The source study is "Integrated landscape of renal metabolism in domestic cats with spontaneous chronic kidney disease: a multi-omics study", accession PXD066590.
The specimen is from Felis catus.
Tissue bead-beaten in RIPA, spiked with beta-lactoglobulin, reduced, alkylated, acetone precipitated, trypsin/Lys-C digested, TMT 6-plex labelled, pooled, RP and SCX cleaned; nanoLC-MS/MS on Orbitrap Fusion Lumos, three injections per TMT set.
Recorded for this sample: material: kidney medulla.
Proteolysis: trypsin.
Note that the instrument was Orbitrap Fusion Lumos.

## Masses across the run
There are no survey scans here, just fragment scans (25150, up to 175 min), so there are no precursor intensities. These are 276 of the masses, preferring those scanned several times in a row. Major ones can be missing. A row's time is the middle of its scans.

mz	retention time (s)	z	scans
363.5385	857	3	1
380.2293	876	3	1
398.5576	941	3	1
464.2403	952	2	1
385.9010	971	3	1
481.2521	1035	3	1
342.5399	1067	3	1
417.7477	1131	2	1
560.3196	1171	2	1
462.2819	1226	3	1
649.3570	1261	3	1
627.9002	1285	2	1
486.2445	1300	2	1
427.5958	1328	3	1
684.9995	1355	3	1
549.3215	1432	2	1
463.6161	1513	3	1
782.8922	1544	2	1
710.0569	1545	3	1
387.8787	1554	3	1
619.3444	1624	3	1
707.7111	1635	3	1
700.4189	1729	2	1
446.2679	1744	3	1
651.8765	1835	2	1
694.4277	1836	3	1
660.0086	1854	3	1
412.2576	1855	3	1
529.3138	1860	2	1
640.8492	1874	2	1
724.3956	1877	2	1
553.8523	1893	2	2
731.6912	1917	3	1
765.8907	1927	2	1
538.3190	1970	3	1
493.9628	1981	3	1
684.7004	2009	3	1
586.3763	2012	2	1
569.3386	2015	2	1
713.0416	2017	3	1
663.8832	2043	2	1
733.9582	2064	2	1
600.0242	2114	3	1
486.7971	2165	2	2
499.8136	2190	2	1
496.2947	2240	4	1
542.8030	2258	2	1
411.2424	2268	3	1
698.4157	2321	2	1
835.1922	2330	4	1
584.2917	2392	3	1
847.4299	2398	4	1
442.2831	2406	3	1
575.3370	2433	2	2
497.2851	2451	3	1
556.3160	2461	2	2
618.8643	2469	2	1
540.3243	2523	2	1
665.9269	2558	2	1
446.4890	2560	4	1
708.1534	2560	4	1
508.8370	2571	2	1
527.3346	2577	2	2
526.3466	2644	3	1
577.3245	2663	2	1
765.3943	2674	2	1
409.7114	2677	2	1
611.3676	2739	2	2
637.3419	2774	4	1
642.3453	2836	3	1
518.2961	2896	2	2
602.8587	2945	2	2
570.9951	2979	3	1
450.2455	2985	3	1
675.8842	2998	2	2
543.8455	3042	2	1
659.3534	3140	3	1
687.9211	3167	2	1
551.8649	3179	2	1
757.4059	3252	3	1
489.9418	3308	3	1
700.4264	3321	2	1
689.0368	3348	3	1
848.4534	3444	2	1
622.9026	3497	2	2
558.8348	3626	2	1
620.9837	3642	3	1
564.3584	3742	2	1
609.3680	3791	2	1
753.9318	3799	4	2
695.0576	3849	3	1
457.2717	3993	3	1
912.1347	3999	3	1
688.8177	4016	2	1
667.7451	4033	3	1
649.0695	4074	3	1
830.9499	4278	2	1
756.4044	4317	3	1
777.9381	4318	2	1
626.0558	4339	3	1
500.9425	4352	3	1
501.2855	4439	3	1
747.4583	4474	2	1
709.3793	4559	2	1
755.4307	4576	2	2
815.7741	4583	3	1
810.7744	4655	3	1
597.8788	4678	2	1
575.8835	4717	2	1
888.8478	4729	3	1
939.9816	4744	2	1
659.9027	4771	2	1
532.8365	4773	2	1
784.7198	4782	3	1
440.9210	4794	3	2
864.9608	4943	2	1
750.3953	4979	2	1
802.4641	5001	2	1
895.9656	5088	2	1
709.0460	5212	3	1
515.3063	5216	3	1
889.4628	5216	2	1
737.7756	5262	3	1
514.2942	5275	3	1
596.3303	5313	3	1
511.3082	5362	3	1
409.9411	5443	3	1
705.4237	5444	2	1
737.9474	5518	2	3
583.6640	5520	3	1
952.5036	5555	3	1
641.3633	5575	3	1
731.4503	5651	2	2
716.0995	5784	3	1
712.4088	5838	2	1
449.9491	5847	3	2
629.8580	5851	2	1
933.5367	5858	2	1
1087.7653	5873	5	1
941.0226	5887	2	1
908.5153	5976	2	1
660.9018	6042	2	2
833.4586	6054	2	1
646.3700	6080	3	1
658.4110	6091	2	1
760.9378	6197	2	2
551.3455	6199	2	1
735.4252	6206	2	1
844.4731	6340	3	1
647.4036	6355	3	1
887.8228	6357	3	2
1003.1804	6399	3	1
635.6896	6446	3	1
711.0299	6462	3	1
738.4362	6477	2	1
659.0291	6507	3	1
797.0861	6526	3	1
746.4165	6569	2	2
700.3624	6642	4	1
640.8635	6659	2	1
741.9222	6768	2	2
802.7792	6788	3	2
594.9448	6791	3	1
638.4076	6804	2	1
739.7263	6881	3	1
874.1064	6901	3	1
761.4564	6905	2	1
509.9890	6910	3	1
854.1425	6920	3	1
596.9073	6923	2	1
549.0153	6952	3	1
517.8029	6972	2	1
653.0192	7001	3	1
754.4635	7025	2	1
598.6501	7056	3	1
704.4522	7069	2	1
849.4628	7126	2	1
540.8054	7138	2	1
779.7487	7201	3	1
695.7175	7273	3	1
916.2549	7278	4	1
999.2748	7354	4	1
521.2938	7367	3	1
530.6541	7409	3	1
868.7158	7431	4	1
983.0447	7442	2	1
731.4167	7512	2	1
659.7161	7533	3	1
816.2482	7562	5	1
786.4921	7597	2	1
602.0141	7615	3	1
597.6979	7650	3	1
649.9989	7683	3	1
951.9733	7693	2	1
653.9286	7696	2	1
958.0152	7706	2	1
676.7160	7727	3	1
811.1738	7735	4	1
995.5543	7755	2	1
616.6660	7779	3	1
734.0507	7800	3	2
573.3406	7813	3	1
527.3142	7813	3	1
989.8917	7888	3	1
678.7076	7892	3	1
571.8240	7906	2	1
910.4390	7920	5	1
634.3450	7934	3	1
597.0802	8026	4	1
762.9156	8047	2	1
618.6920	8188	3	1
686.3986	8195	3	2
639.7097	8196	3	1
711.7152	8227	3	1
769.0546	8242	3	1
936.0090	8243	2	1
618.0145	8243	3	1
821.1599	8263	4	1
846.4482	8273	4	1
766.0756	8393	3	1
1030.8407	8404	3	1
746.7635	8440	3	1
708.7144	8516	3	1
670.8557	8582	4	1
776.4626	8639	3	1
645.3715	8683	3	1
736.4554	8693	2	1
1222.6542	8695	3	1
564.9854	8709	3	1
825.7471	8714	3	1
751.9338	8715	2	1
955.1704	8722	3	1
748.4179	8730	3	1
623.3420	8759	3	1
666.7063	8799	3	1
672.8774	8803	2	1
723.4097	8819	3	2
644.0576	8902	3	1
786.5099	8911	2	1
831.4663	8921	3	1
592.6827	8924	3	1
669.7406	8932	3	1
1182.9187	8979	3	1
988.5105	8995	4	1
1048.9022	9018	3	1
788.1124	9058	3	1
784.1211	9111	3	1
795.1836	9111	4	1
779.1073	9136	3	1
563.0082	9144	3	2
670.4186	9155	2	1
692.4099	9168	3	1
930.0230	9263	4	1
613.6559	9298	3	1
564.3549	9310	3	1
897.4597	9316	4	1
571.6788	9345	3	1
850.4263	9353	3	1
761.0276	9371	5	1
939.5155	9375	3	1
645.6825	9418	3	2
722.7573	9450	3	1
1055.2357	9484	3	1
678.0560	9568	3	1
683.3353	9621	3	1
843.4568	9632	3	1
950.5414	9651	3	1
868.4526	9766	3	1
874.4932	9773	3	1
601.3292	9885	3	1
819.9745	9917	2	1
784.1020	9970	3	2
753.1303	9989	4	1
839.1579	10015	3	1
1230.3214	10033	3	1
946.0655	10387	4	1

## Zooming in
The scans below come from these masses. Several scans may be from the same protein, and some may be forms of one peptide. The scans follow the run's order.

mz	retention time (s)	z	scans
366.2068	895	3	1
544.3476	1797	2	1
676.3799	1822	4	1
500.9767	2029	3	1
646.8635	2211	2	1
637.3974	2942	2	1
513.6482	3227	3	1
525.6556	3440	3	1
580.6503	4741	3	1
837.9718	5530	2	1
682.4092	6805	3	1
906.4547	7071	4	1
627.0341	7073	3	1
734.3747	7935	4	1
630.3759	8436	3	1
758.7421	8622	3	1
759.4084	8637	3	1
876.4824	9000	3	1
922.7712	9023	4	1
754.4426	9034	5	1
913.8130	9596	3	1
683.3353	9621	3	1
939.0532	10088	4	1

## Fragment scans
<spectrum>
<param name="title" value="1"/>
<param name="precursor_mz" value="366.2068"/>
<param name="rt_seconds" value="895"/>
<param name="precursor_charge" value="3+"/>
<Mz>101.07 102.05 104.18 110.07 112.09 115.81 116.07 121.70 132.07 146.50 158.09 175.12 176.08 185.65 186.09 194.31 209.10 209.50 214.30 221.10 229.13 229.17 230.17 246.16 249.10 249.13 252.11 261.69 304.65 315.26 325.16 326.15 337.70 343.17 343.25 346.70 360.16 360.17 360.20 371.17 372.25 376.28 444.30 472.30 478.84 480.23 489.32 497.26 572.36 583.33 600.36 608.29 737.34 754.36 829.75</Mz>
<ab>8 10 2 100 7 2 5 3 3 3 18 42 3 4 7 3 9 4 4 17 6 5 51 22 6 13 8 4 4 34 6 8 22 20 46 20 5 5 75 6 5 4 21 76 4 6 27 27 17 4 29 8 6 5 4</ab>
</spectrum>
Likeliest peptide: (tmt)-IEQHNAR
Posterior probability: 0.99
Close rivals: nothing close
Protein: Carbohydrate kinase PfkB domain-containing protein (KHK, A0ABI7XFM4)
Identified fragments:
immonium Q: 101.07
immonium E: 102.05
immonium H: 110.07
immonium R-NH3: 112.09
y1-NH3: 158.09
y1: 175.12
int. NA: 186.09
y2-NH3: 229.13
whole tag: 230.17
y2: 246.16
y4^2+: 249.13
int. HN: 252.11
y5-NH3^2+: 304.65
a1: 315.26
y3-NH3: 343.17
b1: 343.25
y3: 360.20
a2: 444.30
b2: 472.30
y4-NH3: 480.23
y4: 497.26
a3: 572.36
b3-NH3: 583.33
b3: 600.36
y5-NH3: 608.29
y6-NH3: 737.34
y6: 754.36

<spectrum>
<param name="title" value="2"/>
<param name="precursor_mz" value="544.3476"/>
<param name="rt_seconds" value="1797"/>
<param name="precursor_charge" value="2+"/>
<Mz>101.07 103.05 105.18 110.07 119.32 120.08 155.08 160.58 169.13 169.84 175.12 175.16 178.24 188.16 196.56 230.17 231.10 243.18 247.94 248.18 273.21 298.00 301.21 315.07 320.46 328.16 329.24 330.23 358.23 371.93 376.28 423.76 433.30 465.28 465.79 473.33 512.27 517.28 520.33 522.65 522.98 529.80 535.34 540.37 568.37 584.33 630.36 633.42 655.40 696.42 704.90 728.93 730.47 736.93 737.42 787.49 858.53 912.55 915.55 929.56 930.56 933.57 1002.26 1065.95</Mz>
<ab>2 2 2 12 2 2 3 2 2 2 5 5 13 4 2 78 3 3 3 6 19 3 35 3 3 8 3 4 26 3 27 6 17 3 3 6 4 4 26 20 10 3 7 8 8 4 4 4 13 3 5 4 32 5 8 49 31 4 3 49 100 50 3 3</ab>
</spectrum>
Likeliest peptide: (tmt)-AGPLSGK(tmt)
Posterior probability: 0.99
Close rivals: nothing close
Protein: Probable ATP-dependent RNA helicase DDX5 (DDX5, A0ABI7ZW51)
Identified fragments:
whole tag: 230.17
a1: 273.21
b1: 301.21
a2: 330.23
b2: 358.23
y1: 376.28
y2: 433.30
y3: 520.33
precursor-H2O^2+: 535.34
a4: 540.37
b4: 568.37
y4: 633.42
b5: 655.40
y5: 730.47
y6: 787.49

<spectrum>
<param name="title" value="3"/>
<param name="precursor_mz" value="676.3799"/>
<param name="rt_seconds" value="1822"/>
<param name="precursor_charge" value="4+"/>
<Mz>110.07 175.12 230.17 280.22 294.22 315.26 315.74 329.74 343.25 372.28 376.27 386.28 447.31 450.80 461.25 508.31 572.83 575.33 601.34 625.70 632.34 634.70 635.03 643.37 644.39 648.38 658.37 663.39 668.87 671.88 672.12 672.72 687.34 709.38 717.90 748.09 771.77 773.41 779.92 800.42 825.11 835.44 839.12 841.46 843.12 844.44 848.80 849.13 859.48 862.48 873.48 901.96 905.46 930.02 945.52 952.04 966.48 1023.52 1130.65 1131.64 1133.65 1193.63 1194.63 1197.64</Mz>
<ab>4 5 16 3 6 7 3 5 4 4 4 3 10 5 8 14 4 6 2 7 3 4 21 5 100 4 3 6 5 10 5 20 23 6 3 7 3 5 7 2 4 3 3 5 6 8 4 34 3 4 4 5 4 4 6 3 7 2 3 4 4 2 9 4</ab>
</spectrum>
Likeliest peptide: (tmt)-K(tmt)AIEDEGSEQK(tmt)IPEATNR
Posterior probability: 0.99
Close rivals: nothing close
Protein: Serpin family C member 1 (SERPINC1, A0ABI7WBH0)
Identified fragments:
y1: 175.12
whole tag: 230.17
b1^2+: 294.22
b2^2+: 329.74
b3^2+: 386.28
b4^2+: 450.80
y4: 461.25
b5^2+: 508.31
b6^2+: 572.83
b7^2+: 601.34
b11^3+: 635.03
y9^2+: 643.37
precursor-H2O^4+: 671.88
precursor-NH3^4+: 672.12
b12^3+: 672.72
y6: 687.34
b9^2+: 709.38
b14^3+: 748.09
b15^3+: 771.77
b10^2+: 773.41
y12^2+: 779.92
y7: 800.42
y13-H2O^2+: 835.44
y13^2+: 844.44
y14^2+: 901.96
b11^2+: 952.04
y15^2+: 966.48

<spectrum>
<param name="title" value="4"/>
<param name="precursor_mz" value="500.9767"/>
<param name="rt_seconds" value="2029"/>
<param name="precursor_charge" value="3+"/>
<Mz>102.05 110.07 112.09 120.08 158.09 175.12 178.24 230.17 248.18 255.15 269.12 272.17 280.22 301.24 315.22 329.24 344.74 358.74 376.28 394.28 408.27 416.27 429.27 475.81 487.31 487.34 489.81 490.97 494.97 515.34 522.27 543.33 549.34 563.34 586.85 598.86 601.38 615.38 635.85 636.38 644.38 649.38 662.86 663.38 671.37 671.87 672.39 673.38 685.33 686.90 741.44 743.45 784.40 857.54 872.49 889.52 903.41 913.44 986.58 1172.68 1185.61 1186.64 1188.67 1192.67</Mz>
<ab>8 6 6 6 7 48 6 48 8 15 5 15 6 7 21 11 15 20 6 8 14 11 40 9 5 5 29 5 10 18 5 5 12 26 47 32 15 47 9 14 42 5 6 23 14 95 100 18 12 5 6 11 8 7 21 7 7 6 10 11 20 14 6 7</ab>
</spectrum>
Likeliest peptide: (tmt)-VSVEVEK(tmt)PR
Posterior probability: 0.99
Close rivals: nothing close
Protein: Carbohydrate kinase PfkB domain-containing protein (KHK, A0ABI7XFM4)
Identified fragments:
immonium E: 102.05
immonium R-NH3: 112.09
y1-NH3: 158.09
y1: 175.12
whole tag: 230.17
y2-NH3: 255.15
y2: 272.17
a1: 301.24
y3^2+: 315.22
b1: 329.24
b2: 416.27
y5^2+: 429.27
a3: 487.34
precursor-H2O^3+: 494.97
b3: 515.34
y7^2+: 543.33
y8^2+: 586.85
b7^2+: 615.38
b4: 644.38
y4-NH3: 741.44
b5: 743.45
y5: 857.54
b6: 872.49
y6: 986.58
y8: 1172.68

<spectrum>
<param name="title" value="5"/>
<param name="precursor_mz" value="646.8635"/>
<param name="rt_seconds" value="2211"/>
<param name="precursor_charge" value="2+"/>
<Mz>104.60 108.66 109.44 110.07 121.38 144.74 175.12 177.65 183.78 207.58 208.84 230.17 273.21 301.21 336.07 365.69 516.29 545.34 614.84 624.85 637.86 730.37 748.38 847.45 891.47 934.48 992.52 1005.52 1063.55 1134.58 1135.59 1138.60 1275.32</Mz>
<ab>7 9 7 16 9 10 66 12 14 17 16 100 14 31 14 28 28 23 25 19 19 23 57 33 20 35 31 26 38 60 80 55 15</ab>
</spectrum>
Likeliest peptide: (tmt)-ATNMTVSAIR
Posterior probability: 0.99
Close rivals: nothing close
Protein: Carnitine O-palmitoyltransferase 2, mitochondrial (CPT2, A0ABI7ZFN6)
Identified fragments:
y1: 175.12
whole tag: 230.17
a1: 273.21
b1: 301.21
b3: 516.29
y5: 545.34
precursor-H2O^2+: 637.86
b5-H2O: 730.37
b5: 748.38
b6: 847.45
y8: 891.47
b7: 934.48
y9: 992.52
b8: 1005.52

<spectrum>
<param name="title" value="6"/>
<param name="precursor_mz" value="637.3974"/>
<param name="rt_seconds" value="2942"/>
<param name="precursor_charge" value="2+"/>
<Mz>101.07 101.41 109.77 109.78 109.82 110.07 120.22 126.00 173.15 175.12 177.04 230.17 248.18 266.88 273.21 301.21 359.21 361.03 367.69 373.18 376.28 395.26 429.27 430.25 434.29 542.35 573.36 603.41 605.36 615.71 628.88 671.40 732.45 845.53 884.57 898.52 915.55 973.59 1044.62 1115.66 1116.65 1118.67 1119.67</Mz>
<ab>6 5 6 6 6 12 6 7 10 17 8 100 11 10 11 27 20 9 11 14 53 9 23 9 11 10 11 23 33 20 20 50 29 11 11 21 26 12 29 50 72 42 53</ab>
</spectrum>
Likeliest peptide: (tmt)-AQLENLK(tmt)
Posterior probability: 0.98
Close rivals: nothing close
Protein: Huntingtin interacting protein 1 (HIP1, A0ABI7WAI4)
Identified fragments:
immonium Q: 101.07
whole tag: 230.17
a1: 273.21
b1: 301.21
y1: 376.28
b2: 429.27
b3: 542.35
y3: 603.41
precursor-NH3^2+: 628.88
b4: 671.40
y4: 732.45
y5: 845.53
b6: 898.52
y6: 973.59

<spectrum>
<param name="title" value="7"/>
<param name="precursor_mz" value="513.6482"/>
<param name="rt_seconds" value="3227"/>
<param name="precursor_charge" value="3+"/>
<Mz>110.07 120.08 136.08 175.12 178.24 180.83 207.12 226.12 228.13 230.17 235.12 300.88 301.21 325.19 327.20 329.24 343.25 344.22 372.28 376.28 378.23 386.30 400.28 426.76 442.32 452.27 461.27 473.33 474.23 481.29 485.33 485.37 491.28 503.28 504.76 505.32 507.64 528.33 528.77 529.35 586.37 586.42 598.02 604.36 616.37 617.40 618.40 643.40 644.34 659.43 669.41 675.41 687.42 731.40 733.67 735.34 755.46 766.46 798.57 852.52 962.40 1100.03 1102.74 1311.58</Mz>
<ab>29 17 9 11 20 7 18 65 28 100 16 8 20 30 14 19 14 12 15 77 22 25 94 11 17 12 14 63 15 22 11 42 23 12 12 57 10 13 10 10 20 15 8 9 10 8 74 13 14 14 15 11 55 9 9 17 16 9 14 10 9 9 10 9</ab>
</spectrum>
Likeliest peptide: (tmt)-VSLGTPHLEK(tmt)
Posterior probability: 0.98
Close rivals: nothing close
Protein: Elongator complex protein 1 (ELP1, A0ABI7WIS0)
Identified fragments:
immonium H: 110.07
whole tag: 230.17
b1: 329.24
y1: 376.28
y4^2+: 378.23
y5^2+: 426.76
b7-H2O^2+: 452.27
b7^2+: 461.27
y2: 505.32
precursor-H2O^3+: 507.64
b3: 529.35
b4: 586.37
y3: 618.40
a5: 659.43
b5-H2O: 669.41
b5: 687.42
y4: 755.46
b6-H2O: 766.46
y5: 852.52

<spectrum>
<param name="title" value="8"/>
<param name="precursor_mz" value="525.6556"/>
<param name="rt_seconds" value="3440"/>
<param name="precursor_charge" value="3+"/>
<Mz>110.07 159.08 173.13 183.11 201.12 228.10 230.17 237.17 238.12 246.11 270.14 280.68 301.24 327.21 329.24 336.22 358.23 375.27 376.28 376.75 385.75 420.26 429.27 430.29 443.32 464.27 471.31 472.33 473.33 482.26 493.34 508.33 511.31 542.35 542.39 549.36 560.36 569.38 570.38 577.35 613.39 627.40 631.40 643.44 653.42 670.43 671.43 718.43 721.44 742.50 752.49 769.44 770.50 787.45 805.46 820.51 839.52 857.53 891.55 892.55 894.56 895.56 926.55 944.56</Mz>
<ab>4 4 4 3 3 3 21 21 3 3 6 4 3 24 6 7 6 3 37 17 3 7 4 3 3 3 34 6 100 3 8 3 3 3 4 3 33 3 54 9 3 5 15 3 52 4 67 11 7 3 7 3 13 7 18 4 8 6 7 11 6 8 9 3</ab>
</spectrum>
Likeliest peptide: none found

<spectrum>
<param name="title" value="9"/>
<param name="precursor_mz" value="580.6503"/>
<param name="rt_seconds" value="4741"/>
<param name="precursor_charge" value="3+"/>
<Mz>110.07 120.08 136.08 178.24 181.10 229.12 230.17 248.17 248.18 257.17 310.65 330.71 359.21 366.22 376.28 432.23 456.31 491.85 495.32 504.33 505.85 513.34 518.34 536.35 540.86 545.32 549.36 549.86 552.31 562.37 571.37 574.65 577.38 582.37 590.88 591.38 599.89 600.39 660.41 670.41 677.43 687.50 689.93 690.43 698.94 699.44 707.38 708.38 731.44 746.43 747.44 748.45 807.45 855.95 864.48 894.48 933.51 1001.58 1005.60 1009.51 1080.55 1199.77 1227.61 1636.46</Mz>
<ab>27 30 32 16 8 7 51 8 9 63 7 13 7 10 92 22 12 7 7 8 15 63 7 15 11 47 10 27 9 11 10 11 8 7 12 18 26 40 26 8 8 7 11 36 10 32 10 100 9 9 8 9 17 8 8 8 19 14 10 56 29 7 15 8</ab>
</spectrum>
Likeliest peptide: (tmt)-SDLYVSDAFHK(tmt)
Posterior probability: 0.99
Close rivals: nothing close
Protein: Serpin family C member 1 (SERPINC1, A0ABI7WBH0)
Identified fragments:
immonium H: 110.07
immonium F: 120.08
immonium Y: 136.08
int. DL: 229.12
whole tag: 230.17
y2^2+: 257.17
y3^2+: 330.71
y4^2+: 366.22
y1: 376.28
b2: 432.23
y2-H2O: 495.32
y2: 513.34
b3: 545.32
precursor-H2O^3+: 574.65
y3: 660.41
b4: 708.38
y4: 731.44
b5: 807.45
b6: 894.48
y6: 933.51
b7: 1009.51
b8: 1080.55
b9: 1227.61

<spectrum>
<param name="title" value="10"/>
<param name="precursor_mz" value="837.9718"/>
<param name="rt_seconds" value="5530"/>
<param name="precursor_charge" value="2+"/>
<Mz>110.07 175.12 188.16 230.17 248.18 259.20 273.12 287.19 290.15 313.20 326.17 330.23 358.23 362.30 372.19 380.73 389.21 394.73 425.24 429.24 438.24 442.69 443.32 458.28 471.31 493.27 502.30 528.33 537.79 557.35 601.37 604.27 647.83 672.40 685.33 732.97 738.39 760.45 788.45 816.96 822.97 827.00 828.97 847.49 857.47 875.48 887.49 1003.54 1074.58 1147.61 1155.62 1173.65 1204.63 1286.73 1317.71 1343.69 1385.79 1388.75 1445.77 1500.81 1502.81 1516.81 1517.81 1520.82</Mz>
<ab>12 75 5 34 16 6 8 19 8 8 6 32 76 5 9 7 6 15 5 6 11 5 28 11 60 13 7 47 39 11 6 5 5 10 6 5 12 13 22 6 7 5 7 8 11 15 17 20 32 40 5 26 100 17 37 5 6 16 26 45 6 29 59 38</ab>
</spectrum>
Likeliest peptide: (tmt)-GAIGPYSQAVLVDR
Posterior probability: 0.99
Close rivals: nothing close
Protein: 2-iminobutanoate/2-iminopropanoate deaminase (A0ABI7YKF6)
Identified fragments:
y1: 175.12
whole tag: 230.17
a1: 259.20
y2-NH3: 273.12
b1: 287.19
y2: 290.15
a2: 330.23
b2: 358.23
y3-NH3: 372.19
y3: 389.21
a3: 443.32
b3: 471.31
y4: 502.30
b4: 528.33
y5: 601.37
y6: 672.40
a6: 760.45
b6: 788.45
precursor-H2O^2+: 828.97
a7: 847.49
b7-H2O: 857.47
b7: 875.48
y8: 887.49
b8: 1003.54
b9: 1074.58
y10: 1147.61
b10: 1173.65
y11: 1204.63
b11: 1286.73
y12: 1317.71
b12: 1385.79
y13: 1388.75
b13: 1500.81

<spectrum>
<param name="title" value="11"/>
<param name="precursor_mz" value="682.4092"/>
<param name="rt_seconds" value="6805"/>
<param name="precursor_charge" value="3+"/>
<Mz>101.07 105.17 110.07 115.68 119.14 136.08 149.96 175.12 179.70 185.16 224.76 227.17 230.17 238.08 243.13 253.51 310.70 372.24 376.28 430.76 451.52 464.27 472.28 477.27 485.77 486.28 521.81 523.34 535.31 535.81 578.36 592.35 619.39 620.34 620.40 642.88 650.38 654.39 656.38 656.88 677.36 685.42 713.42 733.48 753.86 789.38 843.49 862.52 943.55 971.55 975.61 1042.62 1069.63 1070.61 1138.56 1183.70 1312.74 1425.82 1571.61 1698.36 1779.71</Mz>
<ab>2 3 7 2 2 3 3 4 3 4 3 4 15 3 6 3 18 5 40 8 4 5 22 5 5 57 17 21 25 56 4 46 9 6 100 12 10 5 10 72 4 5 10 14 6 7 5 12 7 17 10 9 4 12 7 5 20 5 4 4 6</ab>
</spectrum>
Likeliest peptide: (tmt)-RVAEGTQVLELPFK(tmt)
Posterior probability: 0.99
Close rivals: nothing close
Protein: Serpin family C member 1 (SERPINC1, A0ABI7WBH0)
Identified fragments:
immonium Q: 101.07
whole tag: 230.17
int. LE: 243.13
y3^2+: 310.70
y1: 376.28
b7-H2O^2+: 477.27
b7^2+: 486.28
y2: 523.34
b8^2+: 535.81
b9^2+: 592.35
y3: 620.40
b10^2+: 656.88
b4: 685.42
b11^2+: 713.42
y4: 733.48
b6: 843.49
y5: 862.52
a7: 943.55
b7: 971.55
y6: 975.61
a8: 1042.62
b8: 1070.61
b9: 1183.70
b10: 1312.74
b11: 1425.82

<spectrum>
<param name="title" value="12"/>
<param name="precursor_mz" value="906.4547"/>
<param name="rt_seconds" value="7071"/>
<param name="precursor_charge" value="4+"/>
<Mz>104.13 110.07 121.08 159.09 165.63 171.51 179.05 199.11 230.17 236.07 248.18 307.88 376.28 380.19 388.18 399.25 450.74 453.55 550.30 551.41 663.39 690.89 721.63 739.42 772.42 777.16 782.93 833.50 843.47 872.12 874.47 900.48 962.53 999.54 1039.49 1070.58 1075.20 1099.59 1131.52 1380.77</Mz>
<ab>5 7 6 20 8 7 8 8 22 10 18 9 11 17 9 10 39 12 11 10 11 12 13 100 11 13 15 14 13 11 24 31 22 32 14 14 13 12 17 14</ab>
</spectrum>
Likeliest peptide: (tmt)-HYELAGVAEGWEEGTEASPPALHEAVTGK(tmt)E
Posterior probability: 0.90
Close rivals: nothing close
Protein: Huntingtin interacting protein 1 (HIP1, A0ABI7WAI4)
Identified fragments:
immonium H: 110.07
immonium W: 159.09
whole tag: 230.17
int. LHE: 380.19
b6^2+: 450.74
y8^2+: 550.30
y4: 663.39
y11^2+: 690.89
y12^2+: 739.42
b4: 772.42
y13^2+: 782.93
y6: 833.50
b5: 843.47
y15-NH3^2+: 874.47
b6: 900.48
y7: 962.53
b7: 999.54
b8: 1070.58
y8: 1099.59
y11: 1380.77

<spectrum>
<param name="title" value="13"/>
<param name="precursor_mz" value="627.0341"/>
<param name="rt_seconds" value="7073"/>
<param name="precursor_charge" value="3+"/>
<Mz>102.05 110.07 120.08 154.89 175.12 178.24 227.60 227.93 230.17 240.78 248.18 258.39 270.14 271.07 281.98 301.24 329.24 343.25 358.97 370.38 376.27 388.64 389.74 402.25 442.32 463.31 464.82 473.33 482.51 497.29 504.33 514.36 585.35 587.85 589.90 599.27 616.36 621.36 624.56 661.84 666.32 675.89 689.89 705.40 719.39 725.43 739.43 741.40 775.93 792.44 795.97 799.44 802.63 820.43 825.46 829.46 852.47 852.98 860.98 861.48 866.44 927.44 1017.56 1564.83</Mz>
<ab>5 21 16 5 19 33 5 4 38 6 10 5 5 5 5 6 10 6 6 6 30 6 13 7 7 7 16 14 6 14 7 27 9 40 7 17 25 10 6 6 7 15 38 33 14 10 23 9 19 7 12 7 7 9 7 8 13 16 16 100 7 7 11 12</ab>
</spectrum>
Likeliest peptide: (tmt)-VLK(tmt)EMDGFVLNR
Posterior probability: 0.99
Close rivals: nothing close
Protein: L-gulonate 3-dehydrogenase (CRYL1, A0ABI7YSW0)
Identified fragments:
immonium E: 102.05
immonium F: 120.08
y1: 175.12
whole tag: 230.17
a1: 301.24
b1: 329.24
y3: 402.25
b2: 442.32
b4^2+: 464.82
b6^2+: 587.85
b7^2+: 616.36
precursor-NH3^3+: 621.36
b8^2+: 689.89
y6: 705.40
y10^2+: 719.39
b9^2+: 739.43
y11^2+: 775.93
b10^2+: 795.97
y7: 820.43

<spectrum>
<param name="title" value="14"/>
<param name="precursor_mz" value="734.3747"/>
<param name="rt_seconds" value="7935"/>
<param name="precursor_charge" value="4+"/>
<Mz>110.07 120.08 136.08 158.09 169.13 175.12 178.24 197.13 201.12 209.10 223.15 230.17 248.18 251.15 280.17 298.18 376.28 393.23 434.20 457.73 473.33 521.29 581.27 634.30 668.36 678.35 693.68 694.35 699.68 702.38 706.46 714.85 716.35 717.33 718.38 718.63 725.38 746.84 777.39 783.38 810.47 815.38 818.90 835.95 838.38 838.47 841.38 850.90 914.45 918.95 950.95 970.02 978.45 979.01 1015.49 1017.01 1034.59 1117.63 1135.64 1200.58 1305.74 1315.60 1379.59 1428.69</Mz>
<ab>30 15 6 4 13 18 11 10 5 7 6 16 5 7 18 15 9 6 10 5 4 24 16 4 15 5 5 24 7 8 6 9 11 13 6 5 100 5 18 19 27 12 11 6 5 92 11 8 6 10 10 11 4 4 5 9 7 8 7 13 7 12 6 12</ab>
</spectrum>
Likeliest peptide: (tmt)-YGAFGLPVTVAHLDGQTHM(ox)LFGSDR
Posterior probability: 0.99
Close rivals: nothing close
Protein: DSBA-like thioredoxin domain-containing protein (GSTK1, A0ABI7Y9V5)
Identified fragments:
immonium H: 110.07
immonium F: 120.08
immonium Y: 136.08
y1-NH3: 158.09
int. PV-CO: 169.13
y1: 175.12
int. PV: 197.13
int. VT: 201.12
int. AH: 209.10
int. HL-CO: 223.15
whole tag: 230.17
int. HL: 251.15
int. PVT-H2O: 280.17
int. PVT: 298.18
b1: 393.23
y4: 434.20
b3: 521.29
y5: 581.27
y17^3+: 634.30
b4: 668.36
y6: 694.35
y19^3+: 699.68
y13-CH4SO^2+: 714.85
precursor-CH4SO^4+: 718.38
precursor-CH4SO^4+ 13C: 718.63
b5: 725.38
y13^2+: 746.84
y7-CH4SO: 777.39
y14-CH4SO^2+: 783.38
a6: 810.47
y14^2+: 815.38
y15-CH4SO^2+: 818.90
b14^2+: 835.95
b6: 838.47
y7: 841.38
y15^2+: 850.90
y8-CH4SO: 914.45
y17-CH4SO^2+: 918.95
y17^2+: 950.95
b17-H2O^2+: 970.02
y8: 978.45
b17^2+: 979.01
y9-CH4SO: 1015.49
b8: 1034.59
b9-H2O: 1117.63
b9: 1135.64
y11-CH4SO: 1200.58
b11: 1305.74
y12-CH4SO: 1315.60
y12: 1379.59
y13-CH4SO: 1428.69

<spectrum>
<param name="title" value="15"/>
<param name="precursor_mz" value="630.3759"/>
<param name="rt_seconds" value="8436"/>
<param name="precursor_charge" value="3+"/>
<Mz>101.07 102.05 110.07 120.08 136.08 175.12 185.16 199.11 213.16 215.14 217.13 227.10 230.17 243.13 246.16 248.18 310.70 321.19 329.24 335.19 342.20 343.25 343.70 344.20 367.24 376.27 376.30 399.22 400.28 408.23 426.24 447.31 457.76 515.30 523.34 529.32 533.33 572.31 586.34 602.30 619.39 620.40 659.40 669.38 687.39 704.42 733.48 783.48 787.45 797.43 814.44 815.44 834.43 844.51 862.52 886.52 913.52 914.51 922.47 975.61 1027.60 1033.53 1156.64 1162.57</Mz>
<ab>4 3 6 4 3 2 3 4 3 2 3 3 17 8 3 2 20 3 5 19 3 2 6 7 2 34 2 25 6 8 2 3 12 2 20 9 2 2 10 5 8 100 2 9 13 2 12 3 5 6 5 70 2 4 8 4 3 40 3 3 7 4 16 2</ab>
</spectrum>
Relative to scan 11, the neutral mass is about 156.10 Da lighter. The peaks in common include that scan's y1, y2, y3, y3^2+, y4, y5 and y6. Shifted by that mass: scan 11's b4 to 529.32 (b3 here), b6 to 687.39 (b5 here), b7 to 815.44 (b6 here), b8 to 914.51 (b7 here), b9 to 1027.60 (b8 here).
Likeliest peptide: (tmt)-VAEGTQVLELPFK(tmt)
Posterior probability: 0.99
Close rivals: nothing close
Protein: Serpin family C member 1 (SERPINC1, A0ABI7WBH0)
Identified fragments:
immonium Q: 101.07
immonium E: 102.05
immonium F: 120.08
int. VL-CO: 185.16
int. VL: 213.16
int. LE-CO: 215.14
whole tag: 230.17
int. LE: 243.13
y3^2+: 310.70
b1: 329.24
int. VLE: 342.20
y4^2+: 367.24
y1: 376.27
b2: 400.28
y2: 523.34
b3: 529.32
b4: 586.34
y3: 620.40
a5: 659.40
b5-H2O: 669.38
b5: 687.39
y4: 733.48
a6: 787.45
b6-H2O: 797.43
b6: 815.44
y5-H2O: 844.51
y5: 862.52
a7: 886.52
b7: 914.51
y6: 975.61
b8: 1027.60
b9: 1156.64

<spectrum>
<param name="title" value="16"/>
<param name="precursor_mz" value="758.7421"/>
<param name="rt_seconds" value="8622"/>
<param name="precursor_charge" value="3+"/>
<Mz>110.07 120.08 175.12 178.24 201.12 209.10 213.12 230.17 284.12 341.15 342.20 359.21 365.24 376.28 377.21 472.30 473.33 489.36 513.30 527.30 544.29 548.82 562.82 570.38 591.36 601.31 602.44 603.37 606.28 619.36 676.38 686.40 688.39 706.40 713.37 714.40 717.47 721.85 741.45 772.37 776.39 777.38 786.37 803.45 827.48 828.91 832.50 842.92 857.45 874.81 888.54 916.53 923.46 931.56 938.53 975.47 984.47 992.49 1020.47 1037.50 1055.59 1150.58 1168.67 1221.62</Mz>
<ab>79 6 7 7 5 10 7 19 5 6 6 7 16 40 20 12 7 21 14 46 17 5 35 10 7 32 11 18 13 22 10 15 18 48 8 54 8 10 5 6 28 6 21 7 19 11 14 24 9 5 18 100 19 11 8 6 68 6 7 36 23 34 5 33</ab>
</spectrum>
Likeliest peptide: (tmt)-ELFSPLHALNFGIGGDTTR
Posterior probability: 0.99
Close rivals: nothing close
Protein: Platelet-activating factor acetylhydrolase IB subunit alpha2 (PAFAH1B2, A0ABI8AD62)
Identified fragments:
immonium H: 110.07
immonium F: 120.08
y1: 175.12
int. HA: 209.10
whole tag: 230.17
b1: 359.21
y3: 377.21
b2: 472.30
b7^2+: 527.30
b8^2+: 562.82
y6: 606.28
b3: 619.36
b10^2+: 676.38
b4-H2O: 688.39
b4: 706.40
y8: 776.39
b5: 803.45
a6: 888.54
b6: 916.53
y9: 923.46
y10-NH3: 1020.47
y10: 1037.50
y11: 1150.58
y12: 1221.62

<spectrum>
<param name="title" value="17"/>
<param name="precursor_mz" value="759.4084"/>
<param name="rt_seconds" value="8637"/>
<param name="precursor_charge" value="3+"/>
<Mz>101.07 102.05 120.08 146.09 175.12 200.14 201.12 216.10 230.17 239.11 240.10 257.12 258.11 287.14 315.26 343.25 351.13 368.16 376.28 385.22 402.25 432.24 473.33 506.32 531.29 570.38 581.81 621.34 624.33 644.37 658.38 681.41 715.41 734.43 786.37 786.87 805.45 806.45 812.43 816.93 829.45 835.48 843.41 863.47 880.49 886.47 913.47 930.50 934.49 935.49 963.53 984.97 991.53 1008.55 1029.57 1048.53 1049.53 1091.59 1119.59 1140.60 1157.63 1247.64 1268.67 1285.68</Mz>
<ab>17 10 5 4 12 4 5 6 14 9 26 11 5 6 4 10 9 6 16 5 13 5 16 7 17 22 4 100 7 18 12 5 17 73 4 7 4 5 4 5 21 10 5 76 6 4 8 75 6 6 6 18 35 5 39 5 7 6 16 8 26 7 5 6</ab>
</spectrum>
Likeliest peptide: (tmt)-LYDIEQQQVTNALENIR
Posterior probability: 0.99
Close rivals: nothing close
Protein: L-gulonate 3-dehydrogenase (CRYL1, A0ABI7YSW0)
Identified fragments:
immonium Q: 101.07
immonium E: 102.05
y1: 175.12
int. VT: 201.12
int. TN: 216.10
whole tag: 230.17
int. EQ-H2O: 240.10
int. QQ: 257.12
int. EQ: 258.11
int. TNA: 287.14
a1: 315.26
b1: 343.25
y3-NH3: 385.22
y3: 402.25
b2: 506.32
y4: 531.29
b3: 621.34
y5: 644.37
y6: 715.41
b4: 734.43
y7-NH3: 812.43
y7: 829.45
a5: 835.48
b5: 863.47
y8-NH3: 913.47
y8: 930.50
a6: 963.53
b6: 991.53
y9: 1029.57
a7: 1091.59
b7: 1119.59
y10-NH3: 1140.60
y10: 1157.63
b8: 1247.64
y11-NH3: 1268.67
y11: 1285.68

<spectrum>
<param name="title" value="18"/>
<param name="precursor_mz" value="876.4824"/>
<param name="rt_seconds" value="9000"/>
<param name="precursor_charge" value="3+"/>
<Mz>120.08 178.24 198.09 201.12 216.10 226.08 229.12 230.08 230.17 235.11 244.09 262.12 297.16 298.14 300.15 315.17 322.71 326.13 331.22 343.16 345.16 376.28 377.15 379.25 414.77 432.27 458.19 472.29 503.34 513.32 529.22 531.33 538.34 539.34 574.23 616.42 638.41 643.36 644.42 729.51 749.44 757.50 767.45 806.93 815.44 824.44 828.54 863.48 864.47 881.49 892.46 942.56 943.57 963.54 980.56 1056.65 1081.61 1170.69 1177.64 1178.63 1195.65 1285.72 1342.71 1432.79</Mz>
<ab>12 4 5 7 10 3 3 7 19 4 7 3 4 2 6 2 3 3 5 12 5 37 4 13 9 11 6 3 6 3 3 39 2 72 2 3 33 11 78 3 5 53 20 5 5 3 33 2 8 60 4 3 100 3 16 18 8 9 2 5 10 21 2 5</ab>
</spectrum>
Likeliest peptide: (tmt)-TTVLLADINDFNTVNEVYK(tmt)
Posterior probability: 0.99
Close rivals: nothing close
Protein: 2-iminobutanoate/2-iminopropanoate deaminase (A0ABI7YKF6)
Identified fragments:
immonium F: 120.08
int. NT-H2O: 198.09
int. TV: 201.12
int. NT: 216.10
int. NE-H2O: 226.08
int. DI: 229.12
int. ND: 230.08
whole tag: 230.17
int. NE: 244.09
int. FN: 262.12
int. NTV-H2O: 297.16
int. LAD: 300.15
int. NTV: 315.17
b1: 331.22
int. DIN: 343.16
y1: 376.28
int. NDF: 377.15
b2: 432.27
int. DIND: 458.19
a3: 503.34
b3-H2O: 513.32
b3: 531.33
y2: 539.34
a4: 616.42
y3: 638.41
b4: 644.42
a5: 729.51
y4-H2O: 749.44
b5: 757.50
y4: 767.45
b6: 828.54
y5-H2O: 863.48
y5-NH3: 864.47
y5: 881.49
b7: 943.57
y6-NH3: 963.54
y6: 980.56
b8: 1056.65
y7: 1081.61
b9: 1170.69
y8-H2O: 1177.64
y8-NH3: 1178.63
y8: 1195.65
b10: 1285.72
y9: 1342.71
b11: 1432.79

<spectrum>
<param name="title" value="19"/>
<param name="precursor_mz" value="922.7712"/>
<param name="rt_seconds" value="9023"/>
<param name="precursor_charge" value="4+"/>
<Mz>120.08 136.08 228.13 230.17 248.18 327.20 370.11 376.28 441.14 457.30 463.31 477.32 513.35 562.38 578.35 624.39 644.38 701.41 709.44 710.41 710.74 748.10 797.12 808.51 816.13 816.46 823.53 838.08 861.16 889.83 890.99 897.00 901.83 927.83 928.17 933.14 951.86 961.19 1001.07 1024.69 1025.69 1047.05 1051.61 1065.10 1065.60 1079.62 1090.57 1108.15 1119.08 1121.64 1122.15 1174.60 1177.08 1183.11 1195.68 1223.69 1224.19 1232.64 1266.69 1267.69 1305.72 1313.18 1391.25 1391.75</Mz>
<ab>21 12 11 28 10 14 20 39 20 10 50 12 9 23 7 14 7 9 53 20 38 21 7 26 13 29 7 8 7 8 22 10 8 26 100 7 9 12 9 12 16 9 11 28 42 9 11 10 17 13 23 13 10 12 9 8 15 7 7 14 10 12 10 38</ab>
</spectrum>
Likeliest peptide: (tmt)-VSVEVEK(tmt)PREELFQLFGYGDVVFVSK(tmt)
Posterior probability: 0.99
Close rivals: nothing close
Protein: Carbohydrate kinase PfkB domain-containing protein (KHK, A0ABI7XFM4)
Identified fragments:
immonium F: 120.08
immonium Y: 136.08
whole tag: 230.17
y1: 376.28
y2: 463.31
y3: 562.38
b4: 644.38
y4: 709.44
b14^3+: 710.41
b14^3+ 13C: 710.74
b15^3+: 748.10
b16^3+: 797.12
y5: 808.51
b17^3+: 816.13
b17^3+ 13C: 816.46
b20^3+: 927.83
b13^2+: 1001.07
b14^2+: 1065.10
b14^2+ 13C: 1065.60
y8: 1079.62
b15^2+: 1121.64
b15^2+ 13C: 1122.15
b17^2+: 1223.69
b17^2+ 13C: 1224.19
b20^2+: 1391.25

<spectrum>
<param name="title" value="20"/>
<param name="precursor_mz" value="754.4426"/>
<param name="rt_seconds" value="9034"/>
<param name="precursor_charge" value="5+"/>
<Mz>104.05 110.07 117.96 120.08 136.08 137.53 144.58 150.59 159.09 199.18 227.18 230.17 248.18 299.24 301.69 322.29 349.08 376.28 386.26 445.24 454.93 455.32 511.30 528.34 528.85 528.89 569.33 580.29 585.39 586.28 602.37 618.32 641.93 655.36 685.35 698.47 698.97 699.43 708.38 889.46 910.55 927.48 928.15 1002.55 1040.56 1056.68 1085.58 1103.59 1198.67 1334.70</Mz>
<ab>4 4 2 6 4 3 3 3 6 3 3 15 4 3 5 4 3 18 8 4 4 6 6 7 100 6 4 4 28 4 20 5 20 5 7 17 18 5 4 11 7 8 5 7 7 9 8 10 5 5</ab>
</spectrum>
Likeliest peptide: VAEGTQVLELPFK(tmt)GDDITMVLILPK(tmt)PEK(tmt)
Posterior probability: 0.90
Close rivals: nothing close
Protein: Serpin family C member 1 (SERPINC1, A0ABI7WBH0)
Identified fragments:
immonium M: 104.05
immonium F: 120.08
int. LI-CO: 199.18
int. LI: 227.18
whole tag: 230.17
y3^2+: 301.69
y1: 376.28
int. PK(tmt): 455.32
y5^2+: 528.85
y6^2+: 585.39
b6: 586.28
y3: 602.37
y7^2+: 641.93
b7: 685.35
y8^2+: 698.47
y8^2+ 13C: 698.97
int. PFK(tmt)GDD: 889.46
b9: 927.48
b10: 1040.56
y5: 1056.68

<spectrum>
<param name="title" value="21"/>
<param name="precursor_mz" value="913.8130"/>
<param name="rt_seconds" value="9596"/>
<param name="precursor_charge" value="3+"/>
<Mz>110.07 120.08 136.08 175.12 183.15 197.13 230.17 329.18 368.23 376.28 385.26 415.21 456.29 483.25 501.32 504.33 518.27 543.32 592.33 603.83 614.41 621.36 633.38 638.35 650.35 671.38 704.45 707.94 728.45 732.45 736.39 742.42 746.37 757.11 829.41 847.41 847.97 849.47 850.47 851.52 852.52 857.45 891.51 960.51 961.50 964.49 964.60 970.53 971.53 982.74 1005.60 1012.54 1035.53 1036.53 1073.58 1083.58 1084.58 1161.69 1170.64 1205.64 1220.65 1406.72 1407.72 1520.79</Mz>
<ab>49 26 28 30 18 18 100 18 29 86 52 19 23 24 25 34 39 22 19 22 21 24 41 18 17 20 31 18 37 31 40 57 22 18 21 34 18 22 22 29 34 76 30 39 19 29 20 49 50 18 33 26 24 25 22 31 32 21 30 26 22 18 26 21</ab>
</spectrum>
Likeliest peptide: (tmt)-AGC(cam)EVTILFADLHAYLDNMK(tmt)
Posterior probability: 0.99
Close rivals: nothing close
Protein: Tyrosine--tRNA ligase (YARS1, A0ABI8AN20)
Identified fragments:
immonium H: 110.07
immonium F: 120.08
immonium Y: 136.08
whole tag: 230.17
y1: 376.28
b3: 518.27
y3: 621.36
y4: 736.39
b5: 746.37
b6-H2O: 829.41
b6: 847.41
y5: 849.47
y5 13C: 850.47
b7: 960.51
y6: 1012.54
b8: 1073.58
y7: 1083.58
b9: 1220.65
b11: 1406.72
b11 13C: 1407.72

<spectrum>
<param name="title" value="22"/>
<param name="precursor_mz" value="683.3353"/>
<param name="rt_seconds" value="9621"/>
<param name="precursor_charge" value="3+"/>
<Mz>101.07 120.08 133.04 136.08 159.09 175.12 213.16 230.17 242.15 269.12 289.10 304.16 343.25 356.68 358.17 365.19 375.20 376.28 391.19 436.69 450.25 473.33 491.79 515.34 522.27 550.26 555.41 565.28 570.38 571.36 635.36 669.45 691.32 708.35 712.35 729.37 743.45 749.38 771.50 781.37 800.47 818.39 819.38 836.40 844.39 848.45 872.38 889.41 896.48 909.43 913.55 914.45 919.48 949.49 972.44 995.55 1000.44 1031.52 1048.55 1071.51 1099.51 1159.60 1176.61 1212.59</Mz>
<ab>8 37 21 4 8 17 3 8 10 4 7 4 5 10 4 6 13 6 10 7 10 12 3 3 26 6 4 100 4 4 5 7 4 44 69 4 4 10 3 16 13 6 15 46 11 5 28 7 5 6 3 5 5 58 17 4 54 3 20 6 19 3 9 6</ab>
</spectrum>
Likeliest peptide: (tmt)-GYDFC(cam)QVLQWFAER
Posterior probability: 0.99
Close rivals: nothing close
Protein: EH domain containing 4 (EHD4, A0ABI7XMM9)
Identified fragments:
immonium Q: 101.07
immonium F: 120.08
immonium C(cam): 133.04
immonium Y: 136.08
immonium W: 159.09
y1: 175.12
int. VL: 213.16
whole tag: 230.17
int. LQ: 242.15
int. C(cam)Q: 289.10
y2: 304.16
y3-NH3: 358.17
y3: 375.20
b2: 450.25
y4: 522.27
b3: 565.28
y5-NH3: 691.32
y5: 708.35
b4: 712.35
y6-H2O: 818.39
y6-NH3: 819.38
y6: 836.40
a5: 844.39
b5: 872.38
y7: 949.49
a6: 972.44
b6: 1000.44
y8-NH3: 1031.52
y8: 1048.55
a7: 1071.51
b7: 1099.51
y9-NH3: 1159.60
y9: 1176.61
b8: 1212.59

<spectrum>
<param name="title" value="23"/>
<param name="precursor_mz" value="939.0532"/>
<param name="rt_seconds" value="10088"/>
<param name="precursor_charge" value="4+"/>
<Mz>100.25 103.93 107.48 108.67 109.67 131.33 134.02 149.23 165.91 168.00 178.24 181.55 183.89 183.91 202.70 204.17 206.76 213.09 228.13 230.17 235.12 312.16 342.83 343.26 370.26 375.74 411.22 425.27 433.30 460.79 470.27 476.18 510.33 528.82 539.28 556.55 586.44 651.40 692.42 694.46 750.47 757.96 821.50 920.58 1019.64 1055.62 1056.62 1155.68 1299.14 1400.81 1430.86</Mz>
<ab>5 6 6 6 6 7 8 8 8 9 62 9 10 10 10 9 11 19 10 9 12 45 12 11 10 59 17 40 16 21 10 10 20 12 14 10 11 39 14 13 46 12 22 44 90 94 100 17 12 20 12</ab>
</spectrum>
Likeliest peptide: unidentified

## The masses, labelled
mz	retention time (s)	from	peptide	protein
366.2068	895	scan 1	(tmt)-IEQHNAR	KHK
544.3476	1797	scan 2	(tmt)-AGPLSGK(tmt)	DDX5
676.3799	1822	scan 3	(tmt)-K(tmt)AIEDEGSEQK(tmt)IPEATNR	SERPINC1
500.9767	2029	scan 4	(tmt)-VSVEVEK(tmt)PR	KHK
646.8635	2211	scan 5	(tmt)-ATNMTVSAIR	CPT2
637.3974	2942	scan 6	(tmt)-AQLENLK(tmt)	HIP1
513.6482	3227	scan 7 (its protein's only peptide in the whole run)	(tmt)-VSLGTPHLEK(tmt)	ELP1 (rests on one peptide)
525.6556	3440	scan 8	unassigned	-
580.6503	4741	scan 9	(tmt)-SDLYVSDAFHK(tmt)	SERPINC1
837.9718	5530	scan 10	(tmt)-GAIGPYSQAVLVDR	2-iminobutanoate/2-iminopropanoate deaminase (A0ABI7YKF6)
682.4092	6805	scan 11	(tmt)-RVAEGTQVLELPFK(tmt)	SERPINC1
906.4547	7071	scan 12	(tmt)-HYELAGVAEGWEEGTEASPPALHEAVTGK(tmt)E	HIP1
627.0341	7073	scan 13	(tmt)-VLK(tmt)EMDGFVLNR	CRYL1
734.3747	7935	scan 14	(tmt)-YGAFGLPVTVAHLDGQTHM(ox)LFGSDR	GSTK1
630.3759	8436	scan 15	(tmt)-VAEGTQVLELPFK(tmt)	SERPINC1
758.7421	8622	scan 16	(tmt)-ELFSPLHALNFGIGGDTTR	PAFAH1B2
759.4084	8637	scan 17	(tmt)-LYDIEQQQVTNALENIR	CRYL1
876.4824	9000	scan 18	(tmt)-TTVLLADINDFNTVNEVYK(tmt)	2-iminobutanoate/2-iminopropanoate deaminase (A0ABI7YKF6)
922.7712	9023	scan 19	(tmt)-VSVEVEK(tmt)PREELFQLFGYGDVVFVSK(tmt)	KHK
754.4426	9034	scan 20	VAEGTQVLELPFK(tmt)GDDITMVLILPK(tmt)PEK(tmt)	SERPINC1
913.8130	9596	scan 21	(tmt)-AGC(cam)EVTILFADLHAYLDNMK(tmt)	YARS1
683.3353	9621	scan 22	(tmt)-GYDFC(cam)QVLQWFAER	EHD4
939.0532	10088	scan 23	unassigned	-

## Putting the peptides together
- Scans 1, 4 and 19: 3 peptides of Carbohydrate kinase PfkB domain-containing protein (KHK, A0ABI7XFM4). These scans cover residues 198-204 and 213-238 of its 343 residues.
- Scans 3, 9, 11, 15 and 20: 5 peptides of Serpin family C member 1 (SERPINC1, A0ABI7WBH0). These scans cover residues 61-78, 294-322 and 392-402 of its 449 residues.
- Scans 6 and 12: 2 peptides of Huntingtin interacting protein 1 (HIP1, A0ABI7WAI4). These scans cover residues 389-395 and 1007-1036 of its 1036 residues.
- Scans 10 and 18: 2 peptides of 2-iminobutanoate/2-iminopropanoate deaminase (A0ABI7YKF6). These scans cover residues 180-193 and 243-261 of its 301 residues.
- Scans 13 and 17: 2 peptides of L-gulonate 3-dehydrogenase (CRYL1, A0ABI7YSW0). These scans cover residues 34-50 and 186-197 of its 319 residues.